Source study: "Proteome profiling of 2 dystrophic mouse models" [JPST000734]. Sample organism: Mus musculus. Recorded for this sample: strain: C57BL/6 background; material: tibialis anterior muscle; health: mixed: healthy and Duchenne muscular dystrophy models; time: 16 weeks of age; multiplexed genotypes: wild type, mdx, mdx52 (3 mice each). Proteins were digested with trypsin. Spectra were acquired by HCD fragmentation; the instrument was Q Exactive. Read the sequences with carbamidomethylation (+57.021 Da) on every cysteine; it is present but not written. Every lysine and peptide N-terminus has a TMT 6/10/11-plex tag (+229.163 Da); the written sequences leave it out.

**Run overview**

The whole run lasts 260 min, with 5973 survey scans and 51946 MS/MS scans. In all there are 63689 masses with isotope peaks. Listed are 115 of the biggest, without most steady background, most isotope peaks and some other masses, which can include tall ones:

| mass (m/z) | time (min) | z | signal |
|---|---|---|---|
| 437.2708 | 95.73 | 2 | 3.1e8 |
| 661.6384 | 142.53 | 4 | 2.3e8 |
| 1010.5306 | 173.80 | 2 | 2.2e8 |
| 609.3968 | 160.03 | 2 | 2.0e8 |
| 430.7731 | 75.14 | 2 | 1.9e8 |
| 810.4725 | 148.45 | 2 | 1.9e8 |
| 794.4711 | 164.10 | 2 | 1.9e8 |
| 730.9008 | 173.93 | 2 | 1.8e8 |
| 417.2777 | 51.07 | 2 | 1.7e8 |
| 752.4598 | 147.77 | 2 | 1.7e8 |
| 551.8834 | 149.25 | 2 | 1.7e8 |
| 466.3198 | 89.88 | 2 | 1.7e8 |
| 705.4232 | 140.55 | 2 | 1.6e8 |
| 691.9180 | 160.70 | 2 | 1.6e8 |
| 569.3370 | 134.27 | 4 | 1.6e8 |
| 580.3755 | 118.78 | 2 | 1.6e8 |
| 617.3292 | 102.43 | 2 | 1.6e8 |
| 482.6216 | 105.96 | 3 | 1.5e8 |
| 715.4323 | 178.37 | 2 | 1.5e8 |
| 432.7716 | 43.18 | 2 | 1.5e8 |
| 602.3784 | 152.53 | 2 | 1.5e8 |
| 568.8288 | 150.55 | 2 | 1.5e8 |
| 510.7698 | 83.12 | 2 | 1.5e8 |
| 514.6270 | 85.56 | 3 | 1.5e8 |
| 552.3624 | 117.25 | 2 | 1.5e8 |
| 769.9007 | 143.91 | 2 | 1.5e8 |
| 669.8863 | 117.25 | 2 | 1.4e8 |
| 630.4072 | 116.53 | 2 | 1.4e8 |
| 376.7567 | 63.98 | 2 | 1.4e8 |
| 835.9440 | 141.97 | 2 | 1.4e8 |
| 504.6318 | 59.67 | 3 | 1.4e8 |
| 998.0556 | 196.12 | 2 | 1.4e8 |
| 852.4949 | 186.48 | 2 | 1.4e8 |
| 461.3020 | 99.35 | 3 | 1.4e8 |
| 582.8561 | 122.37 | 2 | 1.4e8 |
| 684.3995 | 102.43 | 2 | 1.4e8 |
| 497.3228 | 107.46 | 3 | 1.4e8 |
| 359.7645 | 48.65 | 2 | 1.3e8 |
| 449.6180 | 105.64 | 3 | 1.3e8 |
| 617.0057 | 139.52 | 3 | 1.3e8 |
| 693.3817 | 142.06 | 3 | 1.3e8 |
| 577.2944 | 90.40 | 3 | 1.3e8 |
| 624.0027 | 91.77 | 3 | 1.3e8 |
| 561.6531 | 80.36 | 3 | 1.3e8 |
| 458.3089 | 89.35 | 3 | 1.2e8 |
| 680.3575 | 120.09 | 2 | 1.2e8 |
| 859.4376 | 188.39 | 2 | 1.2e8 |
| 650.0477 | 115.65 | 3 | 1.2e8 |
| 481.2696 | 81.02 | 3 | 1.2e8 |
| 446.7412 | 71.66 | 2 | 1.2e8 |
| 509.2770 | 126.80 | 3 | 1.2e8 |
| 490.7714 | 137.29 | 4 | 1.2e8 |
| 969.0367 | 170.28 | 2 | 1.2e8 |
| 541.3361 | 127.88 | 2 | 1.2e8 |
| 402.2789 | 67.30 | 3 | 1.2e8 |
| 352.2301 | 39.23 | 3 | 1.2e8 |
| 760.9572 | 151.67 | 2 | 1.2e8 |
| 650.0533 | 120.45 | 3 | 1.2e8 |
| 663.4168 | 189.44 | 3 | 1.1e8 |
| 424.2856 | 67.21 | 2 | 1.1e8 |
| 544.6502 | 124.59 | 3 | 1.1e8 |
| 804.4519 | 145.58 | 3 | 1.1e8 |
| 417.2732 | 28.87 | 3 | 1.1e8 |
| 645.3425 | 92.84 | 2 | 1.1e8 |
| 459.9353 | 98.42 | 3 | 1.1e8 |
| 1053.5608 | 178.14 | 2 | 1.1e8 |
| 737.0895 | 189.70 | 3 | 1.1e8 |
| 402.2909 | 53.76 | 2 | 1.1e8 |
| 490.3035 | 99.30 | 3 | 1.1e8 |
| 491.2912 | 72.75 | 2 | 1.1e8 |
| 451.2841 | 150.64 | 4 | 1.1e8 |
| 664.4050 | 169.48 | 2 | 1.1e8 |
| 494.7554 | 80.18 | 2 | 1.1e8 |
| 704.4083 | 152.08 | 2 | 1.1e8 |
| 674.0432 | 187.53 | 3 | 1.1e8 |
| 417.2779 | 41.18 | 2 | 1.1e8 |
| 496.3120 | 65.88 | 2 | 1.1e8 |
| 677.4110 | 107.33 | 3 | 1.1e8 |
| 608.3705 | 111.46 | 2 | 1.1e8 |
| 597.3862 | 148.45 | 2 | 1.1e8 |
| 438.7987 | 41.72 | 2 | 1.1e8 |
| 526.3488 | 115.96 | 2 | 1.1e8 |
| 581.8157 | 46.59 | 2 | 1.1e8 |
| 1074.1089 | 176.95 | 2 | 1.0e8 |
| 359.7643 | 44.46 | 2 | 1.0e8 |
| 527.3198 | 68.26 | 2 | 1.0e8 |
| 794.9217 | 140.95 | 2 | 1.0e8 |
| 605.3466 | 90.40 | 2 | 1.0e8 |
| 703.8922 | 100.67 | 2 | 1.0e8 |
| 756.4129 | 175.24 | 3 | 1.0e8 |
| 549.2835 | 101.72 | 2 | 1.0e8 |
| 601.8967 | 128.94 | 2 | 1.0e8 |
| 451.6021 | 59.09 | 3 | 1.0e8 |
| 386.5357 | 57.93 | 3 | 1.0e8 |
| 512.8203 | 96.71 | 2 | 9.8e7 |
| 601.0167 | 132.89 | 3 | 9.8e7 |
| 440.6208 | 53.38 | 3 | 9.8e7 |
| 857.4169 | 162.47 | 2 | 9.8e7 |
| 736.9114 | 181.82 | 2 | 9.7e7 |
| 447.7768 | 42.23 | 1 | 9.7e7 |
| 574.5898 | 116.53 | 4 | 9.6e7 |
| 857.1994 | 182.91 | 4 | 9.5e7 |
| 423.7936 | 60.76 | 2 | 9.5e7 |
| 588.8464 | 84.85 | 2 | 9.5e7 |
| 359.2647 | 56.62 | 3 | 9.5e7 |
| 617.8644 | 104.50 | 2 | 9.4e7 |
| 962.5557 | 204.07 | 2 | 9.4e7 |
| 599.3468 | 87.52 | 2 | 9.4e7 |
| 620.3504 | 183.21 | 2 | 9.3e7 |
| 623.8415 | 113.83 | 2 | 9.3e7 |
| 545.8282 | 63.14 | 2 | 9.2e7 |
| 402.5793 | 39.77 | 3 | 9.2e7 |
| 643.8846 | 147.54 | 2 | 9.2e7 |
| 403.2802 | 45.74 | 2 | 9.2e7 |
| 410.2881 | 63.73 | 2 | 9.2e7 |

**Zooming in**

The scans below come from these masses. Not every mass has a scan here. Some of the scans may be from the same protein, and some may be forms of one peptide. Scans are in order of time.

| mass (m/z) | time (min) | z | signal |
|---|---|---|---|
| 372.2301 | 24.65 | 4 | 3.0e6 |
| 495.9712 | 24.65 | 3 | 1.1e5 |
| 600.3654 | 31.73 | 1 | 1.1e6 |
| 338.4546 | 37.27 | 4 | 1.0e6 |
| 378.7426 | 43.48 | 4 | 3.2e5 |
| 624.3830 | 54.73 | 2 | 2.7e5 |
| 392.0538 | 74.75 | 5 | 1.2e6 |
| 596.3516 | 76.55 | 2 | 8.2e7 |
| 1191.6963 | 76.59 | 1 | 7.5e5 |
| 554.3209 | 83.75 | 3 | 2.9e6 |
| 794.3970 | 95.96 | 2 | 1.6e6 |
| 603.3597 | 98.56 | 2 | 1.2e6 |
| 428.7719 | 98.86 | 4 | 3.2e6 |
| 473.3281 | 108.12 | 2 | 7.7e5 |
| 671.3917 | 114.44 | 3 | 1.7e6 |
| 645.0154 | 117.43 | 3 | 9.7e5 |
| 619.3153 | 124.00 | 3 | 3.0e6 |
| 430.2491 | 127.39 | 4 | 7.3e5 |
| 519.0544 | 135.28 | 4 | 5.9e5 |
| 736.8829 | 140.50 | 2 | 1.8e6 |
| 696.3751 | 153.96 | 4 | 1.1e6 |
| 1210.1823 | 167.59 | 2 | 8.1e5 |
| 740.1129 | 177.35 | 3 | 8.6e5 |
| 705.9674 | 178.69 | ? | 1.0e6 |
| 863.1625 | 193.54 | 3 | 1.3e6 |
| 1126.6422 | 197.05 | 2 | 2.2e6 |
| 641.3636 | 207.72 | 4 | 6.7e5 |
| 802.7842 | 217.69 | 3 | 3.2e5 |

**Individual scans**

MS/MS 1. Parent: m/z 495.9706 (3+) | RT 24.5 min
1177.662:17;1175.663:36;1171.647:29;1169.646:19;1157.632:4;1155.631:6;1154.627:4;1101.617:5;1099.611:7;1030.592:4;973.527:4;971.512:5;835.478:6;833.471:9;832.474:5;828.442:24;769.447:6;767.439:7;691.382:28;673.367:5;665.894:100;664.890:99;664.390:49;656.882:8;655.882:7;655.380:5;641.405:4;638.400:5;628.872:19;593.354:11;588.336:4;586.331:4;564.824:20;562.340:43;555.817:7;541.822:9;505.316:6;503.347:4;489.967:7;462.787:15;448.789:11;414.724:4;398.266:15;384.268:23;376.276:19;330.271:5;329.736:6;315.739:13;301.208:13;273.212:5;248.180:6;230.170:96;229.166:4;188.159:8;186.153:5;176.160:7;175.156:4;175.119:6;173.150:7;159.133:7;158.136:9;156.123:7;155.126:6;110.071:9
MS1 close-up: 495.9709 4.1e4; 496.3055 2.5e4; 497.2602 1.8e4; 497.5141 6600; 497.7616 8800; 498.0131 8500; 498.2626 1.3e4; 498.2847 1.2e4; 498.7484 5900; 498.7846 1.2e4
Likeliest peptide: AKHEGEK
ID confidence: 99%
Source protein: Nebulin (Neb, A0A571BF58)
Annotated peaks: cleaved tag = 230.170, y_3 = 562.340, y_4 = 691.382, y_5 = 828.442, y_1 = 376.276, b_4(2+) = 462.787, b_3(2+) = 398.266, b_1 = 301.208, y_6(2+) = 593.354, H immonium = 110.071, precursor-H2O(3+) = 489.967, b_6(2+) = 555.817, b_2(2+) = 329.736, y_2 = 505.316, a_1 = 273.212, y_4-H2O = 673.367, y_5(2+) = 414.724

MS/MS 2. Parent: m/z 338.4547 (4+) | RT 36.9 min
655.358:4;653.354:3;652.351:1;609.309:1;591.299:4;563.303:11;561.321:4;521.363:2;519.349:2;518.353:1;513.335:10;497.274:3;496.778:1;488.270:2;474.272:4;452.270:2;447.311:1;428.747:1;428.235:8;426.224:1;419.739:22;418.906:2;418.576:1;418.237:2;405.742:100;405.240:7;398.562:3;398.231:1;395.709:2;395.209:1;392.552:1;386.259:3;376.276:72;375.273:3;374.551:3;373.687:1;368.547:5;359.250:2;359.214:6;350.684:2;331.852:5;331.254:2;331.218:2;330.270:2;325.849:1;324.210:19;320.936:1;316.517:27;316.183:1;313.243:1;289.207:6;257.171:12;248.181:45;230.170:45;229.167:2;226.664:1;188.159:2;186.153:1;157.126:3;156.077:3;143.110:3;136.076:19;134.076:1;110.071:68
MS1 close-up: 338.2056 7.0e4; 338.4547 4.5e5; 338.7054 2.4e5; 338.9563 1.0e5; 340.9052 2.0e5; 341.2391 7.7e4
Likeliest peptide: SPVHSTHK
ID confidence: 45%
Source protein: Zinc finger protein 235 (Znf235, Q61116), if the peptide is right
Annotated peaks: y_1 = 376.276, H immonium = 110.071, cleaved tag = 230.170, b_6(2+) = 419.739, y_2(2+) = 257.171, b_3 = 513.335, a_1 = 289.207, a_2 = 386.259, b_7(2+) = 488.270, y_1-NH3 = 359.250, b_7(3+) = 325.849

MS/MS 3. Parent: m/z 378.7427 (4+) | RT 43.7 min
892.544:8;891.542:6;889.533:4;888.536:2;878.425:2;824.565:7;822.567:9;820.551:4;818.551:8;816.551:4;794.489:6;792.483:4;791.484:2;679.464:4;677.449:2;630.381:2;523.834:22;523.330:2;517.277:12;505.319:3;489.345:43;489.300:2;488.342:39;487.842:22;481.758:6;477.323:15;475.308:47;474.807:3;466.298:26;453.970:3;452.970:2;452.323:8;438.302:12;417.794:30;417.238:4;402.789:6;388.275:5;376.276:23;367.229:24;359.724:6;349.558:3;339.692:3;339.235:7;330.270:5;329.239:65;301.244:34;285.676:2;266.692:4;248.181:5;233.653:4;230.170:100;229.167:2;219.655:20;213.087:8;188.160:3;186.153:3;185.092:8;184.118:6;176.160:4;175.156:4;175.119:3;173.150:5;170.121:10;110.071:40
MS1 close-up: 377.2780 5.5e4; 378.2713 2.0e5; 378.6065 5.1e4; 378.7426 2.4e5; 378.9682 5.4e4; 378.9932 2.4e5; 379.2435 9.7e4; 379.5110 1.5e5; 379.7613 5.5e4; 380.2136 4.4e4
Likeliest peptide: VHPDKTK
ID confidence: 99%
Source protein: Nebulin (Neb, A0A571BF58)
Annotated peaks: cleaved tag = 230.170, b_1 = 329.239, y_4(2+) = 475.308, H immonium = 110.071, a_1 = 301.244, y_3(2+) = 417.794, b_2 = 466.298, y_1 = 376.276, y_5(2+) = 523.834, y_2 = 477.323, a_2 = 438.302, int. PD-CO = 185.092, int. PD = 213.087, b_2(2+) = 233.653, y_5(3+) = 349.558, b_4(2+) = 339.692

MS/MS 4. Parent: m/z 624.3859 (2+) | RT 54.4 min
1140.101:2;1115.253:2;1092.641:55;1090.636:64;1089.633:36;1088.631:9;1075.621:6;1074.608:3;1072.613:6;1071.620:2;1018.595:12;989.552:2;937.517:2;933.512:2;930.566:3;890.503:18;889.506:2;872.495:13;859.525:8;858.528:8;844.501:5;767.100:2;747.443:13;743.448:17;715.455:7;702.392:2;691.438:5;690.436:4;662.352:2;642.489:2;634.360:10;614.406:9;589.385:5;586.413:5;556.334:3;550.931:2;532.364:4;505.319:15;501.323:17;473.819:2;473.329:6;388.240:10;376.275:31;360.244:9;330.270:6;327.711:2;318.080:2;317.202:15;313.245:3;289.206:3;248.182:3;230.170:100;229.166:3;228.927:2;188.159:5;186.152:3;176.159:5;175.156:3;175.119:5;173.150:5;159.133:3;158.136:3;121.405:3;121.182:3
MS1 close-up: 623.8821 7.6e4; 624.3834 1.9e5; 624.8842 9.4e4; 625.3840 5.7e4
Likeliest peptide: not identified

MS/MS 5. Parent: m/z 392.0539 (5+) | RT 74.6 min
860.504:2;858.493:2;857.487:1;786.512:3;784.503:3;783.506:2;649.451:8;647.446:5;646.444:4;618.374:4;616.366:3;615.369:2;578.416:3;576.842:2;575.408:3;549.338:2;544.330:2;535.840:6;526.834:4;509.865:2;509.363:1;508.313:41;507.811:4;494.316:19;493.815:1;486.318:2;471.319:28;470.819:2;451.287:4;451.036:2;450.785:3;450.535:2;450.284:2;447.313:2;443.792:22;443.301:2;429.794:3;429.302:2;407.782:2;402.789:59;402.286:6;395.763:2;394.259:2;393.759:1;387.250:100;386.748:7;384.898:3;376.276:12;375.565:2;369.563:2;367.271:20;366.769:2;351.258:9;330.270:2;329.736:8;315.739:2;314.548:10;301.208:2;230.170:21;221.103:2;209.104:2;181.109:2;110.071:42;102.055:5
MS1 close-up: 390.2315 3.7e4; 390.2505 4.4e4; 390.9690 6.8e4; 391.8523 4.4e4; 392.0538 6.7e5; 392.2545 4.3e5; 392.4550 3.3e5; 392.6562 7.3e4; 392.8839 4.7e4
Likeliest peptide: AKDIEHAKK
ID confidence: 99%
Source protein: Nebulin (Neb, A0A571BF58)
Annotated peaks: b_3(2+) = 387.250, y_3(2+) = 402.789, H immonium = 110.071, b_5(2+) = 508.313, y_4(2+) = 471.319, b_4(2+) = 443.792, cleaved tag = 230.170, y_2(2+) = 367.271, y_1 = 376.276, y_4(3+) = 314.548, b_2(2+) = 329.736, y_5(2+) = 535.840, E immonium = 102.055, y_5-H2O(2+) = 526.834, b_6(3+) = 384.898, int. AK = 429.302, b_6(2+) = 576.842, int. HA = 209.104, b_1 = 301.208, int. HA-CO = 181.109

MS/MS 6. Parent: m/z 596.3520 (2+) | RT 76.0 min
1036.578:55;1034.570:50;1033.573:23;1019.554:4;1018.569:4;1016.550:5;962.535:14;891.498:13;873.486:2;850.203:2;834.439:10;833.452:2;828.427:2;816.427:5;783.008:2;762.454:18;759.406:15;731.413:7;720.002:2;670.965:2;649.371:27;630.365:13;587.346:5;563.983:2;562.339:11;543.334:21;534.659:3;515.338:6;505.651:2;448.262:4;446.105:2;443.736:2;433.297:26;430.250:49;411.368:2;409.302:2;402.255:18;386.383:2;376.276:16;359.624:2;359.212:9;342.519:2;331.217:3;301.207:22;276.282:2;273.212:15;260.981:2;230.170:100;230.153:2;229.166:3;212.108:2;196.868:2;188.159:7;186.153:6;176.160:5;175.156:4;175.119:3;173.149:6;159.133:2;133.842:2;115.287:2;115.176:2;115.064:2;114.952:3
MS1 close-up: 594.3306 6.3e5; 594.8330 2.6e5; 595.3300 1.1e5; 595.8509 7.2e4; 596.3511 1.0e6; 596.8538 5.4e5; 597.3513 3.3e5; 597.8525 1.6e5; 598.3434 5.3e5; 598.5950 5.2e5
Likeliest peptide: AELSEGK
ID confidence: 99%
Source protein: Tropomyosin alpha-1 chain (Tpm1, P58771)
Annotated peaks: cleaved tag = 230.170, b_2 = 430.250, y_4 = 649.371, y_2 = 433.297, b_1 = 301.207, b_3 = 543.334, y_5 = 762.454, a_2 = 402.255, y_1 = 376.276, b_5 = 759.406, a_1 = 273.212, y_6 = 891.498, b_4 = 630.365, y_3 = 562.339, a_5 = 731.413, a_3 = 515.338, precursor-H2O(2+) = 587.346, b_6 = 816.427, y_6-H2O = 873.486

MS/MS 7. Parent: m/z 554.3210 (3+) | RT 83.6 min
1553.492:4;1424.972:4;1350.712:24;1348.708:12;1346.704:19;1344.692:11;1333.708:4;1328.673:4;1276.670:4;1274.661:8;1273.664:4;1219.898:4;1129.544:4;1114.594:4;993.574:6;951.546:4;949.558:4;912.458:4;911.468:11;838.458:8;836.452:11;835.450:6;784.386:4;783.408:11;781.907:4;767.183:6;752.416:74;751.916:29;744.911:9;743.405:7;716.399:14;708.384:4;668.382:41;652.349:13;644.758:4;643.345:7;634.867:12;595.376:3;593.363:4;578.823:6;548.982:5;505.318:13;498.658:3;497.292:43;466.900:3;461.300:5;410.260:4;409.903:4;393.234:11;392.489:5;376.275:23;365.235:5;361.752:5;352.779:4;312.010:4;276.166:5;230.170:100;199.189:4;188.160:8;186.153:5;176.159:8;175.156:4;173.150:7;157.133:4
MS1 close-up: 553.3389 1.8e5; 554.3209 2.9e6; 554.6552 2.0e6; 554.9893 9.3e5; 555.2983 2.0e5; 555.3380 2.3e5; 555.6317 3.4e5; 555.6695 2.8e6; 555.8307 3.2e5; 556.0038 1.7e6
Likeliest peptide: YKQDYEK
ID confidence: 98%
Source protein: Nebulin (Neb, A0A571BF58)
Annotated peaks: cleaved tag = 230.170, b_4(2+) = 497.292, y_3 = 668.382, y_1 = 376.275, y_2 = 505.318, y_6(2+) = 634.867, y_5 = 911.468, y_4 = 783.408, b_1 = 393.234, b_6(2+) = 643.345, b_4 = 993.574, b_5(2+) = 578.823, a_1 = 365.235, y_5+i = 912.458

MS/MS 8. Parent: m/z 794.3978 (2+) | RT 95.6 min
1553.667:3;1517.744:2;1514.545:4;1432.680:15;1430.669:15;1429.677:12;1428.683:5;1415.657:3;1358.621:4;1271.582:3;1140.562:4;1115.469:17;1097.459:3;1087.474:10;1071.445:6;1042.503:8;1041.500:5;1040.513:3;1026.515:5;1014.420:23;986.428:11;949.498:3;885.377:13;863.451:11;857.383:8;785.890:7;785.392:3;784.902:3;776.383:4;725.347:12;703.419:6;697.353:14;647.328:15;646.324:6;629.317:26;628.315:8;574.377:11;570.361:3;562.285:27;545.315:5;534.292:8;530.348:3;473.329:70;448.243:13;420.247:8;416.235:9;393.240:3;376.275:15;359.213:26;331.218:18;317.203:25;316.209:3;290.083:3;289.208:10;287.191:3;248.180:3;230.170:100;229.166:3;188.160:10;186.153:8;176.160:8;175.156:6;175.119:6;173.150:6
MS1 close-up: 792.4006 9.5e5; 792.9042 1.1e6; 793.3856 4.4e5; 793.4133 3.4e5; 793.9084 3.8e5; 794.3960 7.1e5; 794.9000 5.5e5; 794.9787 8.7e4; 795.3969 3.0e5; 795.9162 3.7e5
Likeliest peptide: SMNYCETPK
ID confidence: 99%
Source protein: Nebulin (Neb, A0A571BF58)
Annotated peaks: cleaved tag = 230.170, y_2 = 473.329, b_3 = 562.285, b_1 = 317.203, b_6 = 1014.420, b_7 = 1115.469, y_1 = 376.275, a_4 = 697.353, b_5 = 885.377, b_2 = 448.243, b_4 = 725.347, a_6 = 986.428, y_5 = 863.451, y_3 = 574.377, a_7 = 1087.474, a_1 = 289.208, a_5 = 857.383, a_3 = 534.292, a_2 = 420.247, precursor-NH3(2+) = 785.890, y_4 = 703.419, y_6 = 1026.515, y_7 = 1140.562, b_7-H2O = 1097.459, precursor-H2O(2+) = 785.392, int. CE = 290.083

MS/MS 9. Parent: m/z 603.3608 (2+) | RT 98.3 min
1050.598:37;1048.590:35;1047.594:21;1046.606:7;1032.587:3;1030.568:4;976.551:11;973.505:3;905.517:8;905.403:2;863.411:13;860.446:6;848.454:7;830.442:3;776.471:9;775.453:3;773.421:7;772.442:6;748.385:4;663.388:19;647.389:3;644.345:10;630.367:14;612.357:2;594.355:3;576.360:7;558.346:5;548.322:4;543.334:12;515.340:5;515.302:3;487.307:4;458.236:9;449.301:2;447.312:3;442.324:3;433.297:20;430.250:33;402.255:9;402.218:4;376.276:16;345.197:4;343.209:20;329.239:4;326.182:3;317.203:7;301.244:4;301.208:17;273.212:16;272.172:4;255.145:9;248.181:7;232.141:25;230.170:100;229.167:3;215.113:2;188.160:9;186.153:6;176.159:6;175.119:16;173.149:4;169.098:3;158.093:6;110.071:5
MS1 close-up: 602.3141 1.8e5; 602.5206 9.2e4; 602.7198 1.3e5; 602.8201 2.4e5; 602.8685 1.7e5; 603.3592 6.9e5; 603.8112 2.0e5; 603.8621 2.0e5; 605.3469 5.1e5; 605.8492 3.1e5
Relative to scan 6, the neutral mass is about 14.02 Da heavier. The peaks in common include scan 6's b_1, b_2, b_3, b_4, y_1 and y_2. Shifted by that mass: that scan's b_5 to 773.421, b_6 to 830.442, y_3 to 576.360, y_4 to 663.388, y_5 to 776.471.
Likeliest peptide: AELSE[Methyl]GK
ID confidence: 90%
Source protein: Tropomyosin alpha-1 chain (Tpm1, P58771)
Annotated peaks: cleaved tag = 230.170, b_2 = 430.250, y_2 = 433.297, y_4 = 663.388, b_1 = 301.208, y_1 = 376.276, a_1 = 273.212, b_4 = 630.367, b_3 = 543.334, y_5 = 776.471, a_2 = 402.255, y_6 = 905.517, y_3 = 576.360, b_5 = 773.421, a_3 = 515.340, y_3-H2O = 558.346, precursor-H2O(2+) = 594.355, b_6 = 830.442, b_4-H2O = 612.357

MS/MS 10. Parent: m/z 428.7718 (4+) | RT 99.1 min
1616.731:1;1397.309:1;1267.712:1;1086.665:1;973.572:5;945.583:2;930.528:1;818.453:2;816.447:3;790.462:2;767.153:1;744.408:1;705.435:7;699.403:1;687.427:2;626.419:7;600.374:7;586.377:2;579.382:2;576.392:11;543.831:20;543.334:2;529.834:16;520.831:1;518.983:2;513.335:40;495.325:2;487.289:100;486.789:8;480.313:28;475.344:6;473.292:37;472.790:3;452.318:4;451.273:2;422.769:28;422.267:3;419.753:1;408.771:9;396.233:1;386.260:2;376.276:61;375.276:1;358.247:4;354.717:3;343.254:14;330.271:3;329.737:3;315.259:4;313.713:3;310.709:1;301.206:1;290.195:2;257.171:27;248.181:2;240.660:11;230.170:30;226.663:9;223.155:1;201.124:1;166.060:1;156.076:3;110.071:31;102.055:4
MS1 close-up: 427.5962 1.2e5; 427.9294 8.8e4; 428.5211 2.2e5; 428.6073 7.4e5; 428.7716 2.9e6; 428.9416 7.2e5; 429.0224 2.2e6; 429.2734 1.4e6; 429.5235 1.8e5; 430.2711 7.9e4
Likeliest peptide: AKGEEILHK
ID confidence: 99%
Source protein: Nebulin (Neb, A0A571BF58)
Annotated peaks: b_5(2+) = 487.289, y_1 = 376.276, y_2 = 513.335, H immonium = 110.071, cleaved tag = 230.170, b_4(2+) = 422.769, y_2(2+) = 257.171, b_6(2+) = 543.831, b_7(2+) = 600.374, y_3 = 626.419, b_5 = 973.572, E immonium = 102.055, b_3(2+) = 358.247, b_2(2+) = 329.737, y_3(2+) = 313.713, a_5 = 945.583, y_2-H2O = 495.325, b_1 = 301.206, b_6 = 1086.665

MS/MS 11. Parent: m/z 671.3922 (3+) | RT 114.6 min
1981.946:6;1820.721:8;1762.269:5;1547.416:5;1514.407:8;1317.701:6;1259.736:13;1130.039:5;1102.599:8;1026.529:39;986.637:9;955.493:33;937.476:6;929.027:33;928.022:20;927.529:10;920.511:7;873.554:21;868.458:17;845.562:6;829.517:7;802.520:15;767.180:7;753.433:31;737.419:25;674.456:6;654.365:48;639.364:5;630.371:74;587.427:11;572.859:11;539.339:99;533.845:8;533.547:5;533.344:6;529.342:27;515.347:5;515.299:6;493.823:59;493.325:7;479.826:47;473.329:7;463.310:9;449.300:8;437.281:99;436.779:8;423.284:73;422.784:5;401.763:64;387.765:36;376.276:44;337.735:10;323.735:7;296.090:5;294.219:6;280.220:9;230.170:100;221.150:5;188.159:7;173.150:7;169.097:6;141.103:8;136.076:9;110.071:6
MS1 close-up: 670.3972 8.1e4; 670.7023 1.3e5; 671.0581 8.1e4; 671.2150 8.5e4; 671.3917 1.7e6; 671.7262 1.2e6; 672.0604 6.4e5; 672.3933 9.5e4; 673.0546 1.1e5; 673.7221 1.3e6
Likeliest peptide: KSQAIASDVDYK
ID confidence: 99%
Source protein: Nebulin (Neb, A0A571BF58)
Annotated peaks: cleaved tag = 230.170, b_4(2+) = 437.281, y_2 = 539.339, b_8(2+) = 630.371, b_3(2+) = 401.763, b_5(2+) = 493.823, y_3 = 654.365, y_1 = 376.276, y_7 = 1026.529, y_6 = 955.493, y_4 = 753.433, b_6(2+) = 529.342, b_10(2+) = 737.419, b_4 = 873.554, y_5 = 868.458, b_3 = 802.520, b_8 = 1259.736, b_1 = 587.427, b_7(2+) = 572.859, b_2(2+) = 337.735, Y immonium = 136.076, b_5 = 986.637, b_2 = 674.456, y_6-H2O = 937.476, a_4 = 845.562, b_1(2+) = 294.219

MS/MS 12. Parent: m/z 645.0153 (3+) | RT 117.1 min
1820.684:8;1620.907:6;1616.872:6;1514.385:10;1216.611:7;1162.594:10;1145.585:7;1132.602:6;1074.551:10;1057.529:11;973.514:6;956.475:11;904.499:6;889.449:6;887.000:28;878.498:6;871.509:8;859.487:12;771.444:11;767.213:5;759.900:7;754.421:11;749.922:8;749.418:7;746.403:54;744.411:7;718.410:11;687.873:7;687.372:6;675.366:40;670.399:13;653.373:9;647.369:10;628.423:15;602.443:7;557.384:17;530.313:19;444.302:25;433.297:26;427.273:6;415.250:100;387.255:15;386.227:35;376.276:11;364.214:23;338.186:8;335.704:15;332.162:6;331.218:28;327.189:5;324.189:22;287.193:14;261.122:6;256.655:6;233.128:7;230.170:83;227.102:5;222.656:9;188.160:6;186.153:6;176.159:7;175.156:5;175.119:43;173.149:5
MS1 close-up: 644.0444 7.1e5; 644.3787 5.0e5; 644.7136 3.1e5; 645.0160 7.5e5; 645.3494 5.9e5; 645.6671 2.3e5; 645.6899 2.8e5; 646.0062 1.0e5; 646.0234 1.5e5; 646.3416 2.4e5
Likeliest peptide: GQPYAITSDTPELRR
ID confidence: 99%
Source protein: Nebulin (Neb, A0A571BF58)
Annotated peaks: b_2 = 415.250, cleaved tag = 230.170, b_5 = 746.403, y_1 = 175.119, b_4 = 675.366, y_6(2+) = 386.227, y_2 = 331.218, y_3 = 444.302, y_5(2+) = 335.704, a_2 = 387.255, b_1 = 287.193, y_5 = 670.399, b_6 = 859.487, y_6 = 771.444, y_9-NH3 = 1057.529, y_8-NH3 = 956.475, y_6-NH3 = 754.421, a_5 = 718.410, b_9 = 1162.594, y_9 = 1074.551, a_4 = 647.369, y_3(2+) = 222.656, y_5-NH3 = 653.373, int. PY-CO = 233.128, y_13(2+) = 759.900, y_8 = 973.514, int. PYA = 332.162, int. PY = 261.122, y_3-NH3 = 427.273, int. PE = 227.102, y_5-NH3(2+) = 327.189

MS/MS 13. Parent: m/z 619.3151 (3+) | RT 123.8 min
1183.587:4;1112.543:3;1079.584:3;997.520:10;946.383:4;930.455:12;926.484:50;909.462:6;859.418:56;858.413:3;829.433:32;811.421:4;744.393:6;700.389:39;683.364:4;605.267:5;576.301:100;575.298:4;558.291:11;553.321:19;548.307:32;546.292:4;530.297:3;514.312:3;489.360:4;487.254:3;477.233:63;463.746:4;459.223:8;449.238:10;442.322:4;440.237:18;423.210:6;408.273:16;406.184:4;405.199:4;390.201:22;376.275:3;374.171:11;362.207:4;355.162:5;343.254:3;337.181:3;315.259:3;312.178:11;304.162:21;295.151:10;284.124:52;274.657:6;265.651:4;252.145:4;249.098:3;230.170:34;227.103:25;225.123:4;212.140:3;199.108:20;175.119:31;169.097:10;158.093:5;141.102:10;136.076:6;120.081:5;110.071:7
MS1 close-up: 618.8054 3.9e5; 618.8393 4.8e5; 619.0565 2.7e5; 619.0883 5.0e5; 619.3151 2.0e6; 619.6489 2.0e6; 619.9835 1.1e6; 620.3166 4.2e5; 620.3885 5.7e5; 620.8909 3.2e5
Likeliest peptide: CSVPADAPEFIQHR
ID confidence: 99%
Source protein: Nebulin (Neb, A0A571BF58)
Annotated peaks: b_3 = 576.301, b_2 = 477.233, b_6 = 859.418, int. PAD = 284.124, y_7 = 926.484, y_5 = 700.389, cleaved tag = 230.170, a_3 = 548.307, y_6 = 829.433, y_1 = 175.119, int. PE = 227.103, b_1 = 390.201, int. PE-CO = 199.108, y_4 = 553.321, y_3 = 440.237, b_7 = 930.455, b_3-H2O = 558.291, y_2 = 312.178, int. PEF = 374.171, y_8 = 997.520, int. PA = 169.097, y_2-NH3 = 295.151, a_2 = 449.238, int. PA-CO = 141.102, b_2-H2O = 459.223, H immonium = 110.071, b_5 = 744.393, y_3-NH3 = 423.210, y_7-NH3 = 909.462, F immonium = 120.081, int. PADA = 355.162, y_1-NH3 = 158.093, a_1 = 362.207, y_7(2+) = 463.746, y_6-H2O = 811.421, y_10 = 1183.587, y_5-NH3 = 683.364, y_9 = 1112.543, int. PEFI = 487.254

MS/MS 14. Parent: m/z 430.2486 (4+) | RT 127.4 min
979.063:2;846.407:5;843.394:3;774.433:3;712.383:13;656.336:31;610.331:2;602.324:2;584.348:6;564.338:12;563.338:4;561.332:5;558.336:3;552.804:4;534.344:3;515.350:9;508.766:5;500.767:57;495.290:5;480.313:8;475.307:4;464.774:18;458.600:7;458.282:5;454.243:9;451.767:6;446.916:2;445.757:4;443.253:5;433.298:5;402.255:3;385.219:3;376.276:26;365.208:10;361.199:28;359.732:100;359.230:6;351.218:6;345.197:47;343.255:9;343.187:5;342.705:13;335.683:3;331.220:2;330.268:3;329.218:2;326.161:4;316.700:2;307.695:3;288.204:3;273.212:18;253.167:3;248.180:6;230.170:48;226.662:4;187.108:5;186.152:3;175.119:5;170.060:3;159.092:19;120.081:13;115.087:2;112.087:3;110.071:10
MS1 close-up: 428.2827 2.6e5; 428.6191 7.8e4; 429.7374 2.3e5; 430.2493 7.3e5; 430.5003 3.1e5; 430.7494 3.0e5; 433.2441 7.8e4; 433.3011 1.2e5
Likeliest peptide: DLRDVGDWRK
ID confidence: 99%
Source protein: Troponin I, fast skeletal muscle (Tnni2, P13412)
Annotated peaks: y_3(2+) = 359.732, b_7(2+) = 500.767, cleaved tag = 230.170, b_1 = 345.197, y_1 = 376.276, W immonium = 159.092, b_4-NH3 = 712.383, b_4(2+) = 365.208, y_2-NH3 = 515.350, y_9(3+) = 458.600, y_3-NH3(2+) = 351.218, y_6(2+) = 495.290, b_6(2+) = 443.253, int. WR = 343.187, b_2 = 458.282, y_5(2+) = 445.757, y_7(2+) = 552.804, b_3(2+) = 307.695, R-NH3 immonium = 112.087, int. LRD = 385.219

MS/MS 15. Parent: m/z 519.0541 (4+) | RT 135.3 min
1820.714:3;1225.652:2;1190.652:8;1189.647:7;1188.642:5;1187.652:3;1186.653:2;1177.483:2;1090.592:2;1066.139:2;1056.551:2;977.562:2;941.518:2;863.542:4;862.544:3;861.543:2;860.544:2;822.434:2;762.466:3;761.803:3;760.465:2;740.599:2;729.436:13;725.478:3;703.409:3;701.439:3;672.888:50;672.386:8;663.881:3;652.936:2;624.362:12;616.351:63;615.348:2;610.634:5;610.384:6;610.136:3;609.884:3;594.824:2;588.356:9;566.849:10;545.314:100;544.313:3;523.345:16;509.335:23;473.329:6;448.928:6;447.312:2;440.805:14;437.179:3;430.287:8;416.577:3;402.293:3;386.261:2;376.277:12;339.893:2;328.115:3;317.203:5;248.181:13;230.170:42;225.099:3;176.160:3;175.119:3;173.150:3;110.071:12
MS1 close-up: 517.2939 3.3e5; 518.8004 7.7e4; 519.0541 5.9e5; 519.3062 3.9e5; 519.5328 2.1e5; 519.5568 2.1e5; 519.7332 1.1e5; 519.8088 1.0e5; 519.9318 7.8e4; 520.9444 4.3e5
Likeliest peptide: SLDAIPDN[Deamidated]HKFK
ID confidence: 99%
Source protein: F-actin-capping protein subunit beta (Capzb, P47757)
Annotated peaks: b_3 = 545.314, b_4 = 616.351, y_7(2+) = 672.888, cleaved tag = 230.170, y_4(2+) = 509.335, y_2 = 523.345, y_3(2+) = 440.805, b_5 = 729.436, H immonium = 110.071, y_1 = 376.277, y_6(2+) = 624.362, y_5(2+) = 566.849, a_4 = 588.356, b_2 = 430.287, y_7(3+) = 448.928, b_1 = 317.203, a_5 = 701.439, y_7-H2O(2+) = 663.881, y_6(3+) = 416.577, int. PDN[Deamidated] = 328.115, a_2 = 402.293, int. PDN[Deamidated]HK = 822.434, y_4(3+) = 339.893, b_8 = 1056.551, b_7 = 941.518

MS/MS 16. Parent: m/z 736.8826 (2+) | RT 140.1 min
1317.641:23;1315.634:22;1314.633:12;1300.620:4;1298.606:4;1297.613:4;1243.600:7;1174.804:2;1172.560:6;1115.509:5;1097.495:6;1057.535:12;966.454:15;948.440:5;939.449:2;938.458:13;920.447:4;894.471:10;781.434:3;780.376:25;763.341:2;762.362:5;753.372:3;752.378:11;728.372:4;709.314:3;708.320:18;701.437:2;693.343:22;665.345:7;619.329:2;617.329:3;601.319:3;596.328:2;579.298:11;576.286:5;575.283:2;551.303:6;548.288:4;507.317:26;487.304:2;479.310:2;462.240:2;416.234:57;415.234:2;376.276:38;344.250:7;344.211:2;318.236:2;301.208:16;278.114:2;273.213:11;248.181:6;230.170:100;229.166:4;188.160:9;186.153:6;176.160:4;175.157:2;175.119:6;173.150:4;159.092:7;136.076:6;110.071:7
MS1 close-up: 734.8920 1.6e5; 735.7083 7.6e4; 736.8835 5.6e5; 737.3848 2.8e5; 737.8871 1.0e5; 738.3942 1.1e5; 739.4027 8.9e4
Likeliest peptide: ADYNSWMK
ID confidence: 99%
Source protein: Nebulin (Neb, A0A571BF58)
Annotated peaks: cleaved tag = 230.170, b_2 = 416.234, y_1 = 376.276, y_2 = 507.317, b_5 = 780.376, b_4 = 693.343, b_1 = 301.208, b_6 = 966.454, a_6 = 938.458, y_6 = 1057.535, a_5 = 752.378, b_3 = 579.298, a_1 = 273.213, y_5 = 894.471, a_4 = 665.345, W immonium = 159.092, Y immonium = 136.076, y_7 = 1172.560, a_3 = 551.303, b_7 = 1097.495, b_5-H2O = 762.362, b_6-H2O = 948.440, precursor-NH3(2+) = 728.372, a_5+i = 753.372, a_6+i = 939.449, b_5-NH3 = 763.341, int. YN = 278.114

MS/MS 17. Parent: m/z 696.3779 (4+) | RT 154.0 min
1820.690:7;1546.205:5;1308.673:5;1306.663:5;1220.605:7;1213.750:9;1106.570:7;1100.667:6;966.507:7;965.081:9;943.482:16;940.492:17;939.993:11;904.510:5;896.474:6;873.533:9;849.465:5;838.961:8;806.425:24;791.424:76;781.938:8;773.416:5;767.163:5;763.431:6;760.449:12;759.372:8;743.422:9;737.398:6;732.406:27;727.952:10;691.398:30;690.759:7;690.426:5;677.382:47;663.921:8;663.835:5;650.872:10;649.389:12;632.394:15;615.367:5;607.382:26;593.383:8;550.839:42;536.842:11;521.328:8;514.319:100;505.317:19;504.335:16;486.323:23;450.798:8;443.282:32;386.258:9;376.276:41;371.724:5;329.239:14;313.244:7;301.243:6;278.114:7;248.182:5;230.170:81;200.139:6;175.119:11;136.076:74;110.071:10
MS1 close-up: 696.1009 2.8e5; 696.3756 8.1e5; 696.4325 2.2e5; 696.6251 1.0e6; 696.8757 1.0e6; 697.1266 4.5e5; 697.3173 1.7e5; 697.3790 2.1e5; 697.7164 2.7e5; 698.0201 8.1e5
Likeliest peptide: VNAYNLSDNVYKHDWEK
ID confidence: 99%
Source protein: Nebulin (Neb, A0A571BF58)
Annotated peaks: b_3 = 514.319, cleaved tag = 230.170, b_5 = 791.424, Y immonium = 136.076, b_4 = 677.382, y_1 = 376.276, b_2 = 443.282, y_3 = 691.398, y_7(2+) = 732.406, y_4 = 806.425, a_3 = 486.323, y_2 = 505.317, y_11(2+)+i = 940.492, y_5 = 943.482, b_1 = 329.239, a_4 = 649.389, y_11(2+) = 939.993, H immonium = 110.071, y_6(2+) = 650.872, y_9(2+) = 838.961, int. YK = 521.328, y_8(2+) = 781.938, b_8 = 1106.570, b_9 = 1220.605, int. YN = 278.114, a_5 = 763.431, y_10(2+) = 896.474, a_1 = 301.243, b_6 = 904.510, b_5-H2O = 773.416

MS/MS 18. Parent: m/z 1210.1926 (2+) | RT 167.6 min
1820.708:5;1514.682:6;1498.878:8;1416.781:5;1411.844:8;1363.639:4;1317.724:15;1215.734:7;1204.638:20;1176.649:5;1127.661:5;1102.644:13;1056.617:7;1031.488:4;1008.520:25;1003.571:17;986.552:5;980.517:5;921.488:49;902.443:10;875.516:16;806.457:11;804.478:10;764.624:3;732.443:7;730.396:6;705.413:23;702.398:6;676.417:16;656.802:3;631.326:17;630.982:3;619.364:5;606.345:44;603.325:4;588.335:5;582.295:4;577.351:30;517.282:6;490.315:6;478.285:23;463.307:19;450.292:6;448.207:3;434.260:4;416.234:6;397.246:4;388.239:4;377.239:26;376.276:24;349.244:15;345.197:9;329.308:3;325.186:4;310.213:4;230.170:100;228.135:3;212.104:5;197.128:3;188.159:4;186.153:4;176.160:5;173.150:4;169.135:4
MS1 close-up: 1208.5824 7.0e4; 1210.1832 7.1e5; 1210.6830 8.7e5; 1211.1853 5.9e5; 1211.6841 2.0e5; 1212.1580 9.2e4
Likeliest peptide: FTQVTDSPVLVQAQVNSK
ID confidence: 90%
Source protein: Nebulin (Neb, A0A571BF58)
Annotated peaks: cleaved tag = 230.170, b_6 = 921.488, b_3 = 606.345, y_3 = 577.351, b_1 = 377.239, b_7 = 1008.520, y_1 = 376.276, b_2 = 478.285, b_4 = 705.413, b_9 = 1204.638, y_2 = 463.307, y_7 = 1003.571, y_4 = 676.417, y_6 = 875.516, a_1 = 349.244, b_10 = 1317.724, y_8 = 1102.644, b_5 = 806.457, y_5 = 804.478, y_12 = 1498.878, y_11 = 1411.844, y_9 = 1215.734, a_2 = 450.292, a_9 = 1176.649, b_3-H2O = 588.335, b_11 = 1416.781, y_7-NH3 = 986.552, a_7 = 980.517, int. SPVL = 397.246, int. PV-CO = 169.135, int. PVL = 310.213, int. QV = 228.135, int. PV = 197.128

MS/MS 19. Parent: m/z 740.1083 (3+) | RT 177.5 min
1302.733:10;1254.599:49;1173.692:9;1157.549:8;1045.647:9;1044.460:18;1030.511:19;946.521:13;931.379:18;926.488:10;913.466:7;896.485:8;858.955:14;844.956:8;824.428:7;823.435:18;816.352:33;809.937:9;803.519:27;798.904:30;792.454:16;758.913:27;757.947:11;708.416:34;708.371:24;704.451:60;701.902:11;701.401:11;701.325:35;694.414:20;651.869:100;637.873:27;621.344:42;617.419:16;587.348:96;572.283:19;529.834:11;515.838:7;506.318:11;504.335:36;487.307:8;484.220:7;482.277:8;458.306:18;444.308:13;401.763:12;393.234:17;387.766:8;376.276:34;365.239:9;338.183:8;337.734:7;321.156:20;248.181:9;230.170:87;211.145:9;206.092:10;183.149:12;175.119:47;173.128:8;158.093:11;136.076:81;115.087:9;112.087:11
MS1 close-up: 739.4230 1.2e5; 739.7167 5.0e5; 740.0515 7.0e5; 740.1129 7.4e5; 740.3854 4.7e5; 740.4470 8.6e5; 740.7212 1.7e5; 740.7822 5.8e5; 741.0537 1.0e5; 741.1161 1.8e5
Likeliest peptide: none found

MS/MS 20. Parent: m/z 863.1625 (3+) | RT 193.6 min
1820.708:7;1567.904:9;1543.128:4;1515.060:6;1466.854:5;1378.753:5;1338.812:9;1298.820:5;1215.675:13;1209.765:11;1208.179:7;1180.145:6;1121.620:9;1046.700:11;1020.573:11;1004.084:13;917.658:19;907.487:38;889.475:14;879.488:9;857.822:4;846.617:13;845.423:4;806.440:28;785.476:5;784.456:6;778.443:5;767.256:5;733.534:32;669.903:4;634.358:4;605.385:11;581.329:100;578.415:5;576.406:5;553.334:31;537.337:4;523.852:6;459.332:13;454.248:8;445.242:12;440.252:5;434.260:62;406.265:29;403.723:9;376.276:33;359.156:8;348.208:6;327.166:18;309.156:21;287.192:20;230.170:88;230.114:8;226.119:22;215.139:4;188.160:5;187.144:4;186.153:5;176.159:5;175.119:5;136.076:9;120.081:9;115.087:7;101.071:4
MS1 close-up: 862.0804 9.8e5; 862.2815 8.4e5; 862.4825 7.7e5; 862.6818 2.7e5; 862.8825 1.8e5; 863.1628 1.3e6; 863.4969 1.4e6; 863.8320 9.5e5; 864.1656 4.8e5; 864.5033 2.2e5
Likeliest peptide: GFFPQTITQEYEAIKK
ID confidence: 99%
Source protein: Nebulin (Neb, A0A571BF58)
Annotated peaks: b_3 = 581.329, cleaved tag = 230.170, b_2 = 434.260, b_6 = 907.487, y_1 = 376.276, y_2 = 733.534, a_3 = 553.334, a_2 = 406.265, b_5 = 806.440, int. PQ = 226.119, int. PQT-H2O = 309.156, b_1 = 287.192, y_4 = 917.658, int. PQT = 327.166, b_6-H2O = 889.475, y_3 = 846.617, y_4(2+) = 459.332, y_13(2+) = 1004.084, b_7 = 1020.573, y_5 = 1046.700, y_6 = 1209.765, y_6(2+) = 605.385, Y immonium = 136.076, F immonium = 120.081, a_6 = 879.488, y_9 = 1567.904, y_7 = 1338.812, b_8 = 1121.620, int. TQE = 359.156, int. QT = 230.114, y_9(2+) = 784.456, y_5(2+) = 523.852, a_5 = 778.443, int. PQTI = 440.252, y_8 = 1466.854, y_7(2+) = 669.903, Q immonium = 101.071, int. TI = 215.139, int. TI-CO = 187.144

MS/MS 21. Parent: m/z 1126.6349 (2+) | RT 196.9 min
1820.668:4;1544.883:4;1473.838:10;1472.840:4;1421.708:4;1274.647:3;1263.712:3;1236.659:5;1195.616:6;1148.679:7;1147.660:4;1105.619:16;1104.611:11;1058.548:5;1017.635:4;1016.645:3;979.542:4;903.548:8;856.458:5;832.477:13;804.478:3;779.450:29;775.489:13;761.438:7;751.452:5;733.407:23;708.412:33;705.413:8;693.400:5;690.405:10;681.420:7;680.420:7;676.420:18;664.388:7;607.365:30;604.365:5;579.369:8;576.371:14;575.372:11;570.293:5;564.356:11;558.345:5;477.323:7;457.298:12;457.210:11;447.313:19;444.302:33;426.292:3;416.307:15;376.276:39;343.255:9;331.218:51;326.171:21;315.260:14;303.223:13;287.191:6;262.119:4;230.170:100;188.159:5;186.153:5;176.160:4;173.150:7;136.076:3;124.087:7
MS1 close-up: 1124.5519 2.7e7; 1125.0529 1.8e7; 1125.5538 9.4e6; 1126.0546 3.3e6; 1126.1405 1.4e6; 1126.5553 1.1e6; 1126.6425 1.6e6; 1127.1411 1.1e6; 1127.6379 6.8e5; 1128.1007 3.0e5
Likeliest peptide: no peptide assigned

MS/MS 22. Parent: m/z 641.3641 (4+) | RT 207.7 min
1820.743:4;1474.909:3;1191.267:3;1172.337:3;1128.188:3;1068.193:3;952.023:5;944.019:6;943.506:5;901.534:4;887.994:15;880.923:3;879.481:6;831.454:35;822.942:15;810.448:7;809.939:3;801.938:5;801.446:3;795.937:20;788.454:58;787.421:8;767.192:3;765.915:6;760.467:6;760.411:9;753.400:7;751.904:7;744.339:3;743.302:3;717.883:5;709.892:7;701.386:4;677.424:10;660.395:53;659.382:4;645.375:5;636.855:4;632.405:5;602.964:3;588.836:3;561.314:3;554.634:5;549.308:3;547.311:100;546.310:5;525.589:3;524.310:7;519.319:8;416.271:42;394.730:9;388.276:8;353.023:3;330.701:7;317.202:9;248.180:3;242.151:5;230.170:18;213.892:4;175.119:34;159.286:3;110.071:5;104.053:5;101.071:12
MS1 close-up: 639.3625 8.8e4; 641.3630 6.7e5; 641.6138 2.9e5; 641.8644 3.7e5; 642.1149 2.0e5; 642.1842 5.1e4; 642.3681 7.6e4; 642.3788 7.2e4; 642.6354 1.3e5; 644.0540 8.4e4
Likeliest peptide: SVMLQIAATELEKEE[Methyl]SRR
ID confidence: 75%
Runners-up: SVMLQIAATELEKEESR[Methyl]R, probability 10%
Source protein: Troponin I, fast skeletal muscle (Tnni2, P13412)
Annotated peaks (best match): b_3 = 547.311, b_5 = 788.454, b_4 = 660.395, b_2 = 416.271, y_12(2+) = 831.454, y_1 = 175.119, y_11(2+) = 795.937, cleaved tag = 230.170, y_13(2+) = 887.994, y_12-NH3(2+) = 822.942, Q immonium = 101.071, b_1 = 317.202, y_10(2+) = 760.411, a_2 = 388.276, y_11-NH3(2+) = 787.421, a_3 = 519.319, y_10-NH3(2+) = 751.904, y_6(2+) = 524.310, y_9(2+) = 709.892, a_5 = 760.467, y_13-NH3(2+) = 879.481, y_14-NH3(2+)+i = 944.019, y_14-NH3(2+) = 943.506, y_8(2+) = 645.375, y_12(3+) = 554.634, y_14(2+) = 952.023, M immonium = 104.053, a_4 = 632.405, int. LQ = 242.151, y_9-NH3(2+) = 701.386, precursor-H2O(4+) = 636.855, b_6 = 901.534, y_7(2+) = 588.836, y_4 = 561.314

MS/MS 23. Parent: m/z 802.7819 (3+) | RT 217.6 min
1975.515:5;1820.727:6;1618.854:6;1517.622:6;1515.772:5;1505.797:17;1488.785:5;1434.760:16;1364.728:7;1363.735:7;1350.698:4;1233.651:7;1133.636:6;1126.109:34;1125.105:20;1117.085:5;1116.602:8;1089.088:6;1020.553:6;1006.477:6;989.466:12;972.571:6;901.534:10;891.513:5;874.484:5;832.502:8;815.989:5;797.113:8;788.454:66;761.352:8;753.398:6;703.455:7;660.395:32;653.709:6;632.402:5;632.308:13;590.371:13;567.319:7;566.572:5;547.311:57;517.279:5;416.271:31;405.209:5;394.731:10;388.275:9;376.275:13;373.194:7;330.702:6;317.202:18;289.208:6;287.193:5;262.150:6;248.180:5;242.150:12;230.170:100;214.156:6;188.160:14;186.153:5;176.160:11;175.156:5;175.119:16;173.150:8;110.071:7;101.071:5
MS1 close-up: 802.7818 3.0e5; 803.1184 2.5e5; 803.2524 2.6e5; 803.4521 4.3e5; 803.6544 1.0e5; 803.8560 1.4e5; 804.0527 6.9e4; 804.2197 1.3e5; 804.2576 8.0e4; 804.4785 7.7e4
Likeliest peptide: SVMLQIAATELEKEE[Methyl]SR
ID confidence: 80%
Runners-up: SVMLQIAATELEKE[Methyl]ESR, probability 10%
Source protein: Troponin I, fast skeletal muscle (Tnni2, P13412)
Annotated peaks (best match): cleaved tag = 230.170, b_5 = 788.454, b_3 = 547.311, b_4 = 660.395, b_2 = 416.271, b_1 = 317.202, y_11 = 1505.797, y_10 = 1434.760, y_1 = 175.119, int. LQ = 242.150, b_6 = 901.534, a_2 = 388.275, b_16(2+) = 1116.602, precursor-NH3(3+) = 797.113, y_9+i = 1364.728, y_9 = 1363.735, int. MLQ = 373.194, y_7(2+) = 567.319, y_7 = 1133.636, y_2 = 262.150, y_11(2+) = 753.398, b_7 = 972.571, y_6 = 1020.553, a_1 = 289.208, int. LQ-CO = 214.156, y_5-NH3 = 874.484, y_5 = 891.513, y_3 = 405.209, Q immonium = 101.071, a_4 = 632.402, y_11-NH3 = 1488.785

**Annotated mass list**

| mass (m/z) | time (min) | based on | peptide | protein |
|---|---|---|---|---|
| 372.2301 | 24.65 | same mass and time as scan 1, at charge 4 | AKHEGEK | Neb |
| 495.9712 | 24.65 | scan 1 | AKHEGEK | Neb |
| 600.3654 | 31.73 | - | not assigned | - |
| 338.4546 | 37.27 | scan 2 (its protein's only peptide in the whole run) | SPVHSTHK (only a guess) | Znf235, if the peptide is right (rests on one peptide) |
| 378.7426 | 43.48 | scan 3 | VHPDKTK | Neb |
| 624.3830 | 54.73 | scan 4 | not assigned | - |
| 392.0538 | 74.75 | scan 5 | AKDIEHAKK | Neb |
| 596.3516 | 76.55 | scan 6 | AELSEGK | Tpm1 |
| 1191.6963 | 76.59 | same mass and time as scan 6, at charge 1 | AELSEGK | Tpm1 |
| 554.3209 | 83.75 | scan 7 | YKQDYEK | Neb |
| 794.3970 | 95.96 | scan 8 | SMNYCETPK | Neb |
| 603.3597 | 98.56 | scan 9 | AELSE[Methyl]GK | Tpm1 |
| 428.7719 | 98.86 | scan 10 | AKGEEILHK | Neb |
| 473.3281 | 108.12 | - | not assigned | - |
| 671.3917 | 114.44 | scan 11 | KSQAIASDVDYK | Neb |
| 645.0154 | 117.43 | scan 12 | GQPYAITSDTPELRR | Neb |
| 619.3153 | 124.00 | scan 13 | CSVPADAPEFIQHR | Neb |
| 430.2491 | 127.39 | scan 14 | DLRDVGDWRK | Tnni2 |
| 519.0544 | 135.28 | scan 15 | SLDAIPDN[Deamidated]HKFK | Capzb |
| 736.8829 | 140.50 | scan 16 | ADYNSWMK | Neb |
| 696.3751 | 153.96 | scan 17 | VNAYNLSDNVYKHDWEK | Neb |
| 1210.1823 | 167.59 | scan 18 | FTQVTDSPVLVQAQVNSK | Neb |
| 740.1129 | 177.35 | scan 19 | not assigned | - |
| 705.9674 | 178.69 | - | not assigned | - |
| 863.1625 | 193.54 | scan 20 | GFFPQTITQEYEAIKK | Neb |
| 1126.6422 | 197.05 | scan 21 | not assigned | - |
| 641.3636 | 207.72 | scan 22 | SVMLQIAATELEKEE[Methyl]SRR (site uncertain) | Tnni2 |
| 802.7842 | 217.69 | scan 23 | SVMLQIAATELEKEE[Methyl]SR (site uncertain) | Tnni2 |

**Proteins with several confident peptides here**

- Scans 1, 3, 5, 7, 8, 10, 11, 12, 13, 16, 17, 18 and 20: 13 peptides of Nebulin (Neb, A0A571BF58). These scans cover residues 105-119, 149-157, 343-349, 464-479, 490-514, 641-649, 770-776, 779-809, 902-913, 945-952 and 1014-1022 of its 7523 residues.
- Scans 14, 22 and 23: 3 peptides of Troponin I, fast skeletal muscle (Tnni2, P13412). These scans cover residues 20-37 and 154-163 of its 182 residues.